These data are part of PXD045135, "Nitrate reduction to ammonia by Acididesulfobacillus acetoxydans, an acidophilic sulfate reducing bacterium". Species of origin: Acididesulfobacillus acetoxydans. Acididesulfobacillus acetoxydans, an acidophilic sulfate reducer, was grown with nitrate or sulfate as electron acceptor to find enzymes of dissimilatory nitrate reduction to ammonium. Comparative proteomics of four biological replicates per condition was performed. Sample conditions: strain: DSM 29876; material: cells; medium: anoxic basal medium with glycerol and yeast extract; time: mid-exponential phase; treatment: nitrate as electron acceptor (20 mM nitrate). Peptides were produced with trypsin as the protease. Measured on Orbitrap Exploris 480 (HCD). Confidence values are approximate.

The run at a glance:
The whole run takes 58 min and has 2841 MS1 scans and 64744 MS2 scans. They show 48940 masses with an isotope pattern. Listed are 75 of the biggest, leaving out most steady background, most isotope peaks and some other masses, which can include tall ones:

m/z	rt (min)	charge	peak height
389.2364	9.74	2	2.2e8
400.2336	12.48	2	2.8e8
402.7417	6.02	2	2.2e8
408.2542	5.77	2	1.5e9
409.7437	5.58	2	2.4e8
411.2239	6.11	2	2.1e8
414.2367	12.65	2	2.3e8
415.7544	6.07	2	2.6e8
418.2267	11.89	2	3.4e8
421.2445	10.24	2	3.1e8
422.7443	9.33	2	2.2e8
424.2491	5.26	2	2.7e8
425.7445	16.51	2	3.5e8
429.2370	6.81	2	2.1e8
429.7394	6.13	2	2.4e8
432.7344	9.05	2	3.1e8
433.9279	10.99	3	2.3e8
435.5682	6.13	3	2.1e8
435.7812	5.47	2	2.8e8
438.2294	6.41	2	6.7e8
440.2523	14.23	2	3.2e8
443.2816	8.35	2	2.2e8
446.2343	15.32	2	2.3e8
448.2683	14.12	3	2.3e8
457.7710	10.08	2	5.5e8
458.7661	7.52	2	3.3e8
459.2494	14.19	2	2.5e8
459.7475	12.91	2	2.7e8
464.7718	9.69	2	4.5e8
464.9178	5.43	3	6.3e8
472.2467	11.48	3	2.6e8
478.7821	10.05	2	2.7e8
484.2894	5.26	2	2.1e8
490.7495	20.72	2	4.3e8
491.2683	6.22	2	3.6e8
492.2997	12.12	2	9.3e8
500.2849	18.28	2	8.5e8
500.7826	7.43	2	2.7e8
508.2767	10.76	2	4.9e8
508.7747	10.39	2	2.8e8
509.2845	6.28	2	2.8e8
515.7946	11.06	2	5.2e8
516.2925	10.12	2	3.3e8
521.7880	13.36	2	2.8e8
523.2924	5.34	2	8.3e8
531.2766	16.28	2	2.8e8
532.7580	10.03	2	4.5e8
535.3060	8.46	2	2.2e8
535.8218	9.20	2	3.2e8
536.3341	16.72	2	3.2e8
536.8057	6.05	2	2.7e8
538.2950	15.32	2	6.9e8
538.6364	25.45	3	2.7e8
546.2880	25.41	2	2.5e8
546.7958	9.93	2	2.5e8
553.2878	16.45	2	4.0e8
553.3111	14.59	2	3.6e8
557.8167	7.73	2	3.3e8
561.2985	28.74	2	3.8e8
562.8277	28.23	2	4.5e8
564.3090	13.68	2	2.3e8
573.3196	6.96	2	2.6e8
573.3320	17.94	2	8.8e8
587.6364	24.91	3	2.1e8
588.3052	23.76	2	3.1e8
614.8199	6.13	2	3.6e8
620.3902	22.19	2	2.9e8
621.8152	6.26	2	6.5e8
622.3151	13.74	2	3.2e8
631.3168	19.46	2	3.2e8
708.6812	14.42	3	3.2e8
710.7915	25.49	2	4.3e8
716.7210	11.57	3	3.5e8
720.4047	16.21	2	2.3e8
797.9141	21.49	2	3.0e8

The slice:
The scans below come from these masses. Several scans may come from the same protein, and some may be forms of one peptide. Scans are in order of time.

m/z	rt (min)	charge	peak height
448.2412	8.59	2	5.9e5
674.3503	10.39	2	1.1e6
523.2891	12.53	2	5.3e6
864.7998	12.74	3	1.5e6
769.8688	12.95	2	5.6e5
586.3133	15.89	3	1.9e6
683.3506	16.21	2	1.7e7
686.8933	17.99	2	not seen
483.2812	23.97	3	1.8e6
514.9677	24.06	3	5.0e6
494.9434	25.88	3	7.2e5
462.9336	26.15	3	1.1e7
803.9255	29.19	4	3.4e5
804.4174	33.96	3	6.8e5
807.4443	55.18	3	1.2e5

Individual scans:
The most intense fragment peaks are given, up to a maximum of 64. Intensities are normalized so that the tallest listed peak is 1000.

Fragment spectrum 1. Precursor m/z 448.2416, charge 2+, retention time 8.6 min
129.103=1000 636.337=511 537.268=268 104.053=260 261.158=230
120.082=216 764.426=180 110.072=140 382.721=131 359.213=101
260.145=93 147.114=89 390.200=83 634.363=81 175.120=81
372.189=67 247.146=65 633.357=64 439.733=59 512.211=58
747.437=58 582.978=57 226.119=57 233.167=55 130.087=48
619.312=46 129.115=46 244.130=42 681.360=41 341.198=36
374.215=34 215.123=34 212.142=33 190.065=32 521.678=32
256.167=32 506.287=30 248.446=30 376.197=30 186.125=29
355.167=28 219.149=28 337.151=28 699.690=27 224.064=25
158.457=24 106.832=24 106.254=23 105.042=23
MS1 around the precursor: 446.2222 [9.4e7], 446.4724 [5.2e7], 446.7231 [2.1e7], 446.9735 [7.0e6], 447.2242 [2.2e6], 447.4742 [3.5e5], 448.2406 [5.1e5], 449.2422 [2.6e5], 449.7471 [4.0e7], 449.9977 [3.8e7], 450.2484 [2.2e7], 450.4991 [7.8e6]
Peptide candidates:
- MKVFENK 0.99
Peak assignments: 104.05 -> M immonium; 120.08 -> F immonium; 129.10 -> y1-18; 130.09 -> y1-17; 147.11 -> y1; 219.15 -> int. VF-28; 244.13 -> y2-17; 247.15 -> int. VF; 260.15 -> b2; 261.16 -> y2; 341.20 -> b3-18; 359.21 -> b3; 372.19 -> y3-18; 382.72 -> y6^2+; 390.20 -> y3; 439.73 -> precursor-17^2+; 506.29 -> b4; 537.27 -> y4; 619.31 -> y5-17; 636.34 -> y5; 764.43 -> y6

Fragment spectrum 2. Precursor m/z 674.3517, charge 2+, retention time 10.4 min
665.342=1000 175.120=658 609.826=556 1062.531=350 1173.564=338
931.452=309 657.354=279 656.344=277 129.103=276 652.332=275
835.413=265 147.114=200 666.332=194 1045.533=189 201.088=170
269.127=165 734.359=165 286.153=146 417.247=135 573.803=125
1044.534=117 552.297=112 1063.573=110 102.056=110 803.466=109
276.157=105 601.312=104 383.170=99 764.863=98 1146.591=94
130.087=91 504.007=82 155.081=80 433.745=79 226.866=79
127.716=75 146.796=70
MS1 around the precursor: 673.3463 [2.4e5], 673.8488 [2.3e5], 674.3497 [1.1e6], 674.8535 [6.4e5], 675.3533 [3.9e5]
Peptide candidates:
- ERNLTSTELER 0.99
Peak assignments: 102.06 -> a1; 175.12 -> y1; 269.13 -> b2-17; 286.15 -> b2; 383.17 -> b3-17; 417.25 -> y3; 601.31 -> y10-17^2+; 609.83 -> y10^2+; 665.34 -> precursor-18^2+; 734.36 -> y6; 835.41 -> y7; 931.45 -> b8; 1044.53 -> b9; 1045.53 -> y9-17; 1062.53 -> y9; 1173.56 -> b10

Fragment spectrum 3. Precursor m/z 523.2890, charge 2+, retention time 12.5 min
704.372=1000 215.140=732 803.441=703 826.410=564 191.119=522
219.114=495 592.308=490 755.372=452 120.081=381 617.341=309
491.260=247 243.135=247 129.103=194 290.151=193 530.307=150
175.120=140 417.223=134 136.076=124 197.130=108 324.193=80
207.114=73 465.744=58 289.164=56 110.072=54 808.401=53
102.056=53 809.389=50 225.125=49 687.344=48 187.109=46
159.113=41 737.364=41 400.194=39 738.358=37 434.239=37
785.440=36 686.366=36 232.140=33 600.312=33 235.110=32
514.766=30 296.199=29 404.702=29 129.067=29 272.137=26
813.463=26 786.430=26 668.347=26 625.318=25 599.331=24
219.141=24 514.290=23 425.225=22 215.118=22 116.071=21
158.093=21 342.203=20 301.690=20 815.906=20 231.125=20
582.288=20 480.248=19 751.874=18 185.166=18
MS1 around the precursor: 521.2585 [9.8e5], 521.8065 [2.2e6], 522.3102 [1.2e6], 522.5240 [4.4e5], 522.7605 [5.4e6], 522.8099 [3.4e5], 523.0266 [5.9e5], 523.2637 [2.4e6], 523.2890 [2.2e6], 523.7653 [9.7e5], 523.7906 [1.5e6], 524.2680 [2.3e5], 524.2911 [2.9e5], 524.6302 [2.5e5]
Peptide candidates:
- EIVSSLQNR 0.99
Peak assignments: 102.06 -> a1; 158.09 -> y1-17; 159.11 -> int. VS-28; 175.12 -> y1; 187.11 -> int. VS; 215.14 -> a2; 225.13 -> b2-18; 243.14 -> b2; 272.14 -> y2-17; 289.16 -> y2; 324.19 -> b3-18; 342.20 -> b3; 400.19 -> y3-17; 417.22 -> y3; 530.31 -> y4; 599.33 -> y5-18; 600.31 -> y5-17; 617.34 -> y5; 686.37 -> y6-18; 687.34 -> y6-17; 704.37 -> y6; 803.44 -> y7

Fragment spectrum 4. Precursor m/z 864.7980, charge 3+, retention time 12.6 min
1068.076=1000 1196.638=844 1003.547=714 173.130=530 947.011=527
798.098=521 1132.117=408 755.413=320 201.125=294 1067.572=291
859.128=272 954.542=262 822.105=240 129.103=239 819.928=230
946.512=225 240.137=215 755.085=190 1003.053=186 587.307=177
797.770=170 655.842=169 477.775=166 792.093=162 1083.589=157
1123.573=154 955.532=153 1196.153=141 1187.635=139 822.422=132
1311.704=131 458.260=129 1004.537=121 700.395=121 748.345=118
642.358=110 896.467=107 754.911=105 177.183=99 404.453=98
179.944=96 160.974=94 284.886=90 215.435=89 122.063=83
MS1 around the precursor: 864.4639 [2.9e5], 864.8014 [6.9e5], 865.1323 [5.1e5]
Peptide candidates: no peptide assigned

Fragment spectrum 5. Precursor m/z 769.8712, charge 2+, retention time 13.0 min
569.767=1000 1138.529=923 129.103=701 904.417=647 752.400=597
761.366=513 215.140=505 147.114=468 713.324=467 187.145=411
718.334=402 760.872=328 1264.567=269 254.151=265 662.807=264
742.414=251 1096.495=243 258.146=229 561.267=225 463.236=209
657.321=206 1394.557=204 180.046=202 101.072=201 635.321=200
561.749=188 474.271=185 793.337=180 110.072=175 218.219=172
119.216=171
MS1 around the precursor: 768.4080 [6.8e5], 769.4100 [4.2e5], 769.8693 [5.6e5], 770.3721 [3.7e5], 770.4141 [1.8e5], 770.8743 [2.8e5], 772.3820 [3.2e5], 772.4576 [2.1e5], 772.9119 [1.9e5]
Peptide candidates:
- LTGEPHWEDQAQK 0.99
Peak assignments: 101.07 -> Q immonium; 110.07 -> H immonium; 129.10 -> y1-18; 147.11 -> y1; 187.15 -> a2; 215.14 -> b2; 254.15 -> b3-18; 258.15 -> y2-17; 474.27 -> y4; 561.27 -> y9-17^2+; 569.77 -> y9^2+; 635.32 -> b6; 662.81 -> y11^2+; 713.32 -> y12^2+; 718.33 -> y6; 760.87 -> precursor-18^2+; 761.37 -> precursor-17^2+; 793.34 -> int. PHWEDQ; 904.42 -> y7; 1138.53 -> y9; 1264.57 -> b11

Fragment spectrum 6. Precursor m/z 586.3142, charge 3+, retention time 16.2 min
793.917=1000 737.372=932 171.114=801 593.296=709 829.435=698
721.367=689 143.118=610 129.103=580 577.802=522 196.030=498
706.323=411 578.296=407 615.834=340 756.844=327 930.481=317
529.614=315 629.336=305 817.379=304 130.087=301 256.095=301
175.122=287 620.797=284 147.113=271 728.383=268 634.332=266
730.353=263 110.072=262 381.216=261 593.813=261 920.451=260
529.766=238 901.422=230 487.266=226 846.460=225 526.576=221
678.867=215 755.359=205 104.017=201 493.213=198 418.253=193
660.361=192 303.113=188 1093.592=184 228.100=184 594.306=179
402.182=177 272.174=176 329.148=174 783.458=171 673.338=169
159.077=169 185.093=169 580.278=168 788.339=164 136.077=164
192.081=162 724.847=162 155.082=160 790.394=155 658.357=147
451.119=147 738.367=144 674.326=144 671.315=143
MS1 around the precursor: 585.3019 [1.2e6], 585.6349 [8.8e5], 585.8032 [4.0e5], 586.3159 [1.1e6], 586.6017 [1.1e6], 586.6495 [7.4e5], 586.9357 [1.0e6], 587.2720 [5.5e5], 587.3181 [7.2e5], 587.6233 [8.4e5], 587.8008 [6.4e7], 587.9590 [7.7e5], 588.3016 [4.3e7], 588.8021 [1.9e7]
Peptide candidates:
- VALGADHGGYELKEAVK 0.99
Peak assignments: 110.07 -> H immonium; 129.10 -> y1-18; 130.09 -> y1-17; 136.08 -> Y immonium; 143.12 -> a2; 147.11 -> y1; 171.11 -> b2; 529.61 -> y15^3+; 615.83 -> y11^2+; 673.34 -> y12^2+; 721.37 -> b8; 737.37 -> y14^2+; 793.92 -> y15^2+; 829.44 -> y16^2+; 1093.59 -> y10

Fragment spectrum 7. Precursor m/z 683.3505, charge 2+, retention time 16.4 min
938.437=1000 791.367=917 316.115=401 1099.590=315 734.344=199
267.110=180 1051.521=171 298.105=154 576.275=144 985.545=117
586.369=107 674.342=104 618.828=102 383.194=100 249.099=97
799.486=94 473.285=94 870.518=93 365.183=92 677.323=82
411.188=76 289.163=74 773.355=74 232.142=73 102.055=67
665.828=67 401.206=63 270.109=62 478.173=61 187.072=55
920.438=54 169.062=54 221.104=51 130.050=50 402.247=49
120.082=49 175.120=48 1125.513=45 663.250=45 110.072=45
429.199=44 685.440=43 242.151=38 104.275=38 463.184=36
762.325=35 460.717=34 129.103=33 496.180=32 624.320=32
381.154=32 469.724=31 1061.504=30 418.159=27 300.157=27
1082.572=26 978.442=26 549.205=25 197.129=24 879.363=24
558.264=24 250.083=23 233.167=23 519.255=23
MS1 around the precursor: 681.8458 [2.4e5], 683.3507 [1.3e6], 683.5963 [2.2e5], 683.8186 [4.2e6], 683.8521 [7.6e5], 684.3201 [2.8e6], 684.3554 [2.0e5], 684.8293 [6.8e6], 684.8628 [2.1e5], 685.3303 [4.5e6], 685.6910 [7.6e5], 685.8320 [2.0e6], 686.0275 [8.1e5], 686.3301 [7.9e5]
Peptide candidates:
- EHNDANVLALGGR 0.99
Peak assignments: 102.06 -> a1; 110.07 -> H immonium; 175.12 -> y1; 232.14 -> y2; 242.15 -> int. ALG; 249.10 -> b2-18; 267.11 -> b2; 289.16 -> y3; 381.15 -> b3; 402.25 -> y4; 473.29 -> y5; 478.17 -> b4-18; 496.18 -> b4; 549.21 -> b5-18; 586.37 -> y6; 618.83 -> y12^2+; 663.25 -> b6-18; 674.34 -> precursor-18^2+; 685.44 -> y7; 762.33 -> b7-18; 799.49 -> y8; 870.52 -> y9; 985.55 -> y10; 1082.57 -> y11-17; 1099.59 -> y11
Likely co-fragmented peptide: EGEIFGGTGTGEGR (2+, m/z 683.82): 187.07 -> b2; 316.12 -> b3; 429.20 -> b4; 519.26 -> y5; 576.28 -> y6; 677.32 -> y7; 734.34 -> y8; 791.37 -> y9; 938.44 -> y10; 1051.52 -> y11

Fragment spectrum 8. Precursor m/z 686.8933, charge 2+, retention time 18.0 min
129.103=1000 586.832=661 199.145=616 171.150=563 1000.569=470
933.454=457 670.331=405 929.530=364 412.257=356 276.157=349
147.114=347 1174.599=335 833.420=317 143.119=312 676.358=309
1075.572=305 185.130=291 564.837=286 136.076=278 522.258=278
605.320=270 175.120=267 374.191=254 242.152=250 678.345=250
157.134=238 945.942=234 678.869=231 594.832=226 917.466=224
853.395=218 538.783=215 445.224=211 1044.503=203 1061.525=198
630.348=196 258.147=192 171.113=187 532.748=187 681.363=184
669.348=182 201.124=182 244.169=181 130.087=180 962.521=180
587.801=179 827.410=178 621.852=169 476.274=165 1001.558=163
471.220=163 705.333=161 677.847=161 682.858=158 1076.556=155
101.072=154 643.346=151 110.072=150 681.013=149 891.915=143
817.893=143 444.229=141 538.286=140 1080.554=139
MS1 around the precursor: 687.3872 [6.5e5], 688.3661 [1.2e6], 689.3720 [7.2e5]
Peptide candidates:
- LAINKDLETVEK 0.99
Peak assignments: 129.10 -> y1-18; 130.09 -> y1-17; 147.11 -> y1; 157.13 -> a2; 185.13 -> b2; 258.15 -> y2-18; 276.16 -> y2; 412.26 -> b4; 476.27 -> y4; 538.29 -> y9^2+; 594.83 -> y10^2+; 605.32 -> y5; 630.35 -> y11^2+; 833.42 -> y7; 1075.57 -> y9
Likely co-fragmented peptide: VVLQEQASELEK (2+, m/z 686.87): 199.15 -> b2; 676.36 -> y6; 933.45 -> y8; 1061.53 -> y9; 1174.60 -> y10

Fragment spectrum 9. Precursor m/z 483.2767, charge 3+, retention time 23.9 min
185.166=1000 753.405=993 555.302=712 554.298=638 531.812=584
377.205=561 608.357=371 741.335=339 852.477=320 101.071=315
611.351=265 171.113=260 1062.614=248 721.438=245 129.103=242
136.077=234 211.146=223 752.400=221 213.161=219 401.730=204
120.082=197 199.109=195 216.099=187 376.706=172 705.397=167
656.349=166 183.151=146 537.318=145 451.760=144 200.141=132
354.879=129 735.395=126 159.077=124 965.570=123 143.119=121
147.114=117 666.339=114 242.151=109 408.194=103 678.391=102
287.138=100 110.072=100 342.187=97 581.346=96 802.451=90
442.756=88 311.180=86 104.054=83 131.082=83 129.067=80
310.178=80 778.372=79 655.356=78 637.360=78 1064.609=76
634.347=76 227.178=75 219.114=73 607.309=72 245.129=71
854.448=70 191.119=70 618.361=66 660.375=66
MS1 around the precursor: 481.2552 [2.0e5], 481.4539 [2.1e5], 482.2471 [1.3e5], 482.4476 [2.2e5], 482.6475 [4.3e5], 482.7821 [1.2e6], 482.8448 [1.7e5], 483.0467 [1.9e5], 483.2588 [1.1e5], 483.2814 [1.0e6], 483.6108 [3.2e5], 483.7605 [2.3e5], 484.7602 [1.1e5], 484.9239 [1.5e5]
Peptide candidates:
- ASQVPLMLAAYRK 0.99
Peak assignments: 101.07 -> Q immonium; 104.05 -> M immonium; 129.10 -> y1-18; 131.08 -> a2; 136.08 -> Y immonium; 147.11 -> y1; 159.08 -> b2; 287.14 -> b3; 342.19 -> int. PLM; 531.81 -> y9^2+; 537.32 -> y4; 581.35 -> y10^2+; 608.36 -> y5; 721.44 -> y6; 852.48 -> y7; 965.57 -> y8; 1062.61 -> y9

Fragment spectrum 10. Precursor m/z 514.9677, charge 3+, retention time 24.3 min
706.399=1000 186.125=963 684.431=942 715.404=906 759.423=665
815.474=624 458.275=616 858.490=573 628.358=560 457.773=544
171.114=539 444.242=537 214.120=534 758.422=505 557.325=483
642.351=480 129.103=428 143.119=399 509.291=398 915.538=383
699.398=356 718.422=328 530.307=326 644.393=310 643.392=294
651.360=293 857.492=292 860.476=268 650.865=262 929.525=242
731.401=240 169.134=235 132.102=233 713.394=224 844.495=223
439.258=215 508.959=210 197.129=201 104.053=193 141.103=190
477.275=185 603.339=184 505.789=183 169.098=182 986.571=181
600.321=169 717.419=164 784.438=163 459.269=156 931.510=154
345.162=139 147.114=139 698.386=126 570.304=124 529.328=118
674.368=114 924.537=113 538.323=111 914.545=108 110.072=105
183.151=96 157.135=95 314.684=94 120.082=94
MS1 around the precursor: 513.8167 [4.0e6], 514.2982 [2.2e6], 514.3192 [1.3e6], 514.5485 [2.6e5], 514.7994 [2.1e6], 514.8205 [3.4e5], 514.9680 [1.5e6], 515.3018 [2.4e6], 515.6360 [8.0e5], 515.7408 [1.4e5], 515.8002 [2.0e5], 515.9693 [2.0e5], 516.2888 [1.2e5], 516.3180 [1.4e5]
Peptide candidates:
- RVGMIAAIERGEKI 0.99
Peak assignments: 104.05 -> M immonium; 132.10 -> y1; 314.68 -> b6^2+; 444.24 -> b4; 458.28 -> y8^2+; 508.96 -> precursor-18^3+; 509.29 -> precursor-17^3+; 529.33 -> a5; 557.33 -> b5; 628.36 -> b6; 642.35 -> b12^2+; 699.40 -> b7; 706.40 -> b13^2+; 713.39 -> y6-18; 731.40 -> y6; 844.50 -> y7; 915.54 -> y8; 986.57 -> y9
Likely co-fragmented peptide: VAVDLANLGR (2+, m/z 514.30): 171.11 -> b2; 459.27 -> y4; 530.31 -> y5; 643.39 -> y6; 758.42 -> y7; 857.49 -> y8

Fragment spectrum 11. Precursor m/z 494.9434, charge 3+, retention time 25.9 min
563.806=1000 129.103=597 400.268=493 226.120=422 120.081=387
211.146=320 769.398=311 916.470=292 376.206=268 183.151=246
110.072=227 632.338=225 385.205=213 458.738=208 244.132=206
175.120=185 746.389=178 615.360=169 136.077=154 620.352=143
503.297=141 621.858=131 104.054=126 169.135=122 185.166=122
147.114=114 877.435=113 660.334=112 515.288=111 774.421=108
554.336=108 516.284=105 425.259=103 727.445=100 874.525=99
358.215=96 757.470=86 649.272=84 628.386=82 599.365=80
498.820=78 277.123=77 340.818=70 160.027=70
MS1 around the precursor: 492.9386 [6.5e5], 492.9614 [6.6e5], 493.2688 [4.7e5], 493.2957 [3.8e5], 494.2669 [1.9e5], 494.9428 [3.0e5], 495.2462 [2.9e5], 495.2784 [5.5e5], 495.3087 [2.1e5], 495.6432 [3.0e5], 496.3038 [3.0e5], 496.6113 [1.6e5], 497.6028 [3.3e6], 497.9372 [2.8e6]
Peptide candidates:
- GSVIPLFHEQISR 0.99
Peak assignments: 110.07 -> H immonium; 120.08 -> F immonium; 175.12 -> y1; 183.15 -> int. IP-28; 211.15 -> int. IP; 226.12 -> b3-18; 244.13 -> b3; 358.22 -> y3-17; 385.21 -> y6^2+; 458.74 -> y7^2+; 503.30 -> y4; 515.29 -> y8^2+; 563.81 -> y9^2+; 620.35 -> y10^2+; 632.34 -> y5; 769.40 -> y6; 916.47 -> y7

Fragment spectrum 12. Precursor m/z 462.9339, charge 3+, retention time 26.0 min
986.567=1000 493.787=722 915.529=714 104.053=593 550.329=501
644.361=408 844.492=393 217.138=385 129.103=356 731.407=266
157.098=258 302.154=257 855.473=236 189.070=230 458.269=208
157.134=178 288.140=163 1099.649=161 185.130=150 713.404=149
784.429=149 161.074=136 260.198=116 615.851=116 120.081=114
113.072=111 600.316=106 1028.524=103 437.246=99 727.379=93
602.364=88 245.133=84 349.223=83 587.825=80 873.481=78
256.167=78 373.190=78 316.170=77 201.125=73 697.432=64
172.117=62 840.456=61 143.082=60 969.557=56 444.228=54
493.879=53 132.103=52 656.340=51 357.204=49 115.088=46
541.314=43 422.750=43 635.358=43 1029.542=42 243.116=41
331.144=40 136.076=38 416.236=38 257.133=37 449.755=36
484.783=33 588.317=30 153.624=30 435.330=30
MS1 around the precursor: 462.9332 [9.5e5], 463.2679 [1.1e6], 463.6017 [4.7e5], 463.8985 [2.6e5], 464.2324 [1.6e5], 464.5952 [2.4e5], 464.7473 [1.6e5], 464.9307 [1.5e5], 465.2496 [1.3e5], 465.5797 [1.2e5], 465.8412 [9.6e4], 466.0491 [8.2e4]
Against scan 10, the neutral mass is about 156.10 Da lighter. Shared peaks include that scan's y1, y6, y7, y8, y8^2+ and y9. Shifted by that mass: that scan's b4 to 288.14 (b3 here).
Peptide candidates:
- VGMIAAIERGEKI 0.99
Peak assignments: 104.05 -> M immonium; 115.09 -> int. AA-28; 129.10 -> a2; 132.10 -> y1; 143.08 -> int. AA; 157.10 -> b2; 157.13 -> int. IA-28; 161.07 -> int. GM-28; 185.13 -> int. IA; 189.07 -> int. GM; 217.14 -> int. MI-28; 245.13 -> int. MI; 256.17 -> int. IAA; 260.20 -> y2; 288.14 -> b3; 302.15 -> int. GMI; 316.17 -> int. MIA; 357.20 -> y6-18^2+; 373.19 -> int. GMIA; 422.75 -> y7^2+; 449.76 -> y8-17^2+; 458.27 -> y8^2+; 484.78 -> y9-18^2+; 493.79 -> y9^2+; 550.33 -> y10^2+; 602.36 -> y5; 615.85 -> y11^2+; 635.36 -> y12-18^2+; 644.36 -> y12^2+; 731.41 -> y6; 844.49 -> y7; 915.53 -> y8; 986.57 -> y9; 1099.65 -> y10

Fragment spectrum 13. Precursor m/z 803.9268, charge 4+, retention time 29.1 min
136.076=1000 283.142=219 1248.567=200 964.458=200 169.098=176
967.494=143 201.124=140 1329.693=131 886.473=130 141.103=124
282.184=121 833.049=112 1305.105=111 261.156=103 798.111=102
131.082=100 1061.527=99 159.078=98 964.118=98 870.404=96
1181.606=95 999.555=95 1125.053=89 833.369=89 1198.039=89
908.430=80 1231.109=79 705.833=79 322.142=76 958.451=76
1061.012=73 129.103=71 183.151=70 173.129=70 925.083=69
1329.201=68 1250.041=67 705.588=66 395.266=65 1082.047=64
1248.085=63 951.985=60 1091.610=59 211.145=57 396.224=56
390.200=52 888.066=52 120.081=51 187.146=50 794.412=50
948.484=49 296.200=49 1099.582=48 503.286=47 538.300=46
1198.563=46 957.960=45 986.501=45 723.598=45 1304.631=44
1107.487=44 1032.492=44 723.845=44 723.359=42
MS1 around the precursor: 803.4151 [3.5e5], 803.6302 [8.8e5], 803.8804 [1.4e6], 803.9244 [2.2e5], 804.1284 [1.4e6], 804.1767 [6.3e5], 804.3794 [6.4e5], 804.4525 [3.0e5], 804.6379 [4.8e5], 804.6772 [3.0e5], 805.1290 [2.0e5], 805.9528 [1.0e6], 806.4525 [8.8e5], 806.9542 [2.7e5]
Peptide candidates:
- VTIGGGAPVVIQSMTNTDTRDPEKTLDQIR 0.60
Peak assignments: 173.13 -> a2; 201.12 -> b2; 296.20 -> b3-18; 538.30 -> b7-18; 886.47 -> y23^3+; 951.99 -> y16^2+; 1061.01 -> y18^2+; 1125.05 -> y19^2+; 1181.61 -> y20^2+; 1231.11 -> y21^2+; 1329.20 -> y23^2+; 1329.69 -> y23^2+ 13C

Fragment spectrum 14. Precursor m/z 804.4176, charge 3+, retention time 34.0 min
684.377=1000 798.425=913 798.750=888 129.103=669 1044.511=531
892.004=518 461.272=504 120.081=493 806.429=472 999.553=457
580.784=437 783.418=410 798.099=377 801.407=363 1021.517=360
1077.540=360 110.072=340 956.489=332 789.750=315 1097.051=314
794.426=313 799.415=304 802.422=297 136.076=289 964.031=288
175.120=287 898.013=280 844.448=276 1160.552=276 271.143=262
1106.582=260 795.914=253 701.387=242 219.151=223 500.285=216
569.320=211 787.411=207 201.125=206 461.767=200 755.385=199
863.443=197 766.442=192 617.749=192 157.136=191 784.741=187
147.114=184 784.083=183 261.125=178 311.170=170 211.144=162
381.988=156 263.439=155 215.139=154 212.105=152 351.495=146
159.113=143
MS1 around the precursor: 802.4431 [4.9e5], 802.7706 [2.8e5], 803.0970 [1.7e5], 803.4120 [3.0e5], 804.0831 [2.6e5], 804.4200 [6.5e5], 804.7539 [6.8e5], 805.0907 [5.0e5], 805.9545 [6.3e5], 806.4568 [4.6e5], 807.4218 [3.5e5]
Peptide candidates:
- TRLESVDQDALFDRTFAALSR 0.90
Peak assignments: 120.08 -> F immonium; 175.12 -> y1; 461.27 -> y8^2+; 500.29 -> b4; 684.38 -> y12^2+; 798.43 -> precursor-18^3+; 798.75 -> precursor-17^3+; 801.41 -> b7; 863.44 -> y15^2+; 956.49 -> y17^2+; 1044.51 -> b9; 1077.54 -> y19^2+

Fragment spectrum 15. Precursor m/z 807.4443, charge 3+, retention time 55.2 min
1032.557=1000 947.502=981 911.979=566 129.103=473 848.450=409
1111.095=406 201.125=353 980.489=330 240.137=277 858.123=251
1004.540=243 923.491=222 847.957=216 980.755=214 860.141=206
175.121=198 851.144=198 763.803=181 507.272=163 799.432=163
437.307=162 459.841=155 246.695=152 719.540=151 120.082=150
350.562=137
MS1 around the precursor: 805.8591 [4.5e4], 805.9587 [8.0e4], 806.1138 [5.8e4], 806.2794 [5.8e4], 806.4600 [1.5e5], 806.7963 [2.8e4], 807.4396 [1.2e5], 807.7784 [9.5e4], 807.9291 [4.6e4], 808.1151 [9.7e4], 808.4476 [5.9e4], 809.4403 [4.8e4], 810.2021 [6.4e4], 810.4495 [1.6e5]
Peptide candidates:
- VTGVGLAQDIVEVFLRTDFAGGR 0.90
Peak assignments: 120.08 -> F immonium; 175.12 -> y1; 201.13 -> b2; 240.14 -> b3-18; 507.27 -> y5; 847.96 -> y15^2+; 911.98 -> y16^2+; 947.50 -> y17^2+; 1032.56 -> y19^2+

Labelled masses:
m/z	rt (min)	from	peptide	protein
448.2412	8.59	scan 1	MKVFENK	Polysaccharide biosynthesis protein (A0A8S0W239)
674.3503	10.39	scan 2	ERNLTSTELER	Six-hairpin glycosidase (A0A8S0W3K3)
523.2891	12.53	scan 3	EIVSSLQNR	Six-hairpin glycosidase (A0A8S0W3K3)
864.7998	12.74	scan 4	unknown	-
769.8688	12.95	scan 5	LTGEPHWEDQAQK	Six-hairpin glycosidase (A0A8S0W3K3)
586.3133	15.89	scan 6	VALGADHGGYELKEAVK	Galactose-6-phosphate isomerase/Ribose-5-phosphate isomerase (A0A8S0WVN3)
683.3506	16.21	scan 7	EHNDANVLALGGR	Galactose-6-phosphate isomerase/Ribose-5-phosphate isomerase (A0A8S0WVN3)
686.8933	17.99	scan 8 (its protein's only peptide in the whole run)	LAINKDLETVEK	Protein-Npi-phosphohistidine-sugar phosphotransferase (A0A8S0WEG6) (rests on one peptide)
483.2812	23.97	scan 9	ASQVPLMLAAYRK	ispG
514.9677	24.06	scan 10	RVGMIAAIERGEKI	Galactose-6-phosphate isomerase/Ribose-5-phosphate isomerase (A0A8S0WVN3)
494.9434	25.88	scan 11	GSVIPLFHEQISR	Polysaccharide biosynthesis protein (A0A8S0W239)
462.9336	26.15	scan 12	VGMIAAIERGEKI	Galactose-6-phosphate isomerase/Ribose-5-phosphate isomerase (A0A8S0WVN3)
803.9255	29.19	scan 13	VTIGGGAPVVIQSMTNTDTRDPEKTLDQIR (uncertain)	ispG, if the peptide is right
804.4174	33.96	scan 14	TRLESVDQDALFDRTFAALSR	Six-hairpin glycosidase (A0A8S0W3K3)
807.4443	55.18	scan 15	VTGVGLAQDIVEVFLRTDFAGGR	Galactose-6-phosphate isomerase/Ribose-5-phosphate isomerase (A0A8S0WVN3)

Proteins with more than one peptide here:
- Scans 1 and 11: 2 peptides of Polysaccharide biosynthesis protein (DEACI_0991, A0A8S0W239). These scans cover residues 1-7 and 232-244 of its 398 residues.
- Scans 2, 3, 5 and 14: 4 peptides of Six-hairpin glycosidase (DEACI_2447, A0A8S0W3K3). These scans cover residues 103-111, 136-156, 344-354 and 524-536 of its 649 residues.
- Scans 6, 7, 10, 12 and 15: 5 peptides of Galactose-6-phosphate isomerase/Ribose-5-phosphate isomerase (DEACI_0368, A0A8S0WVN3). These scans cover residues 3-19, 97-132 and 136-149 of its 149 residues.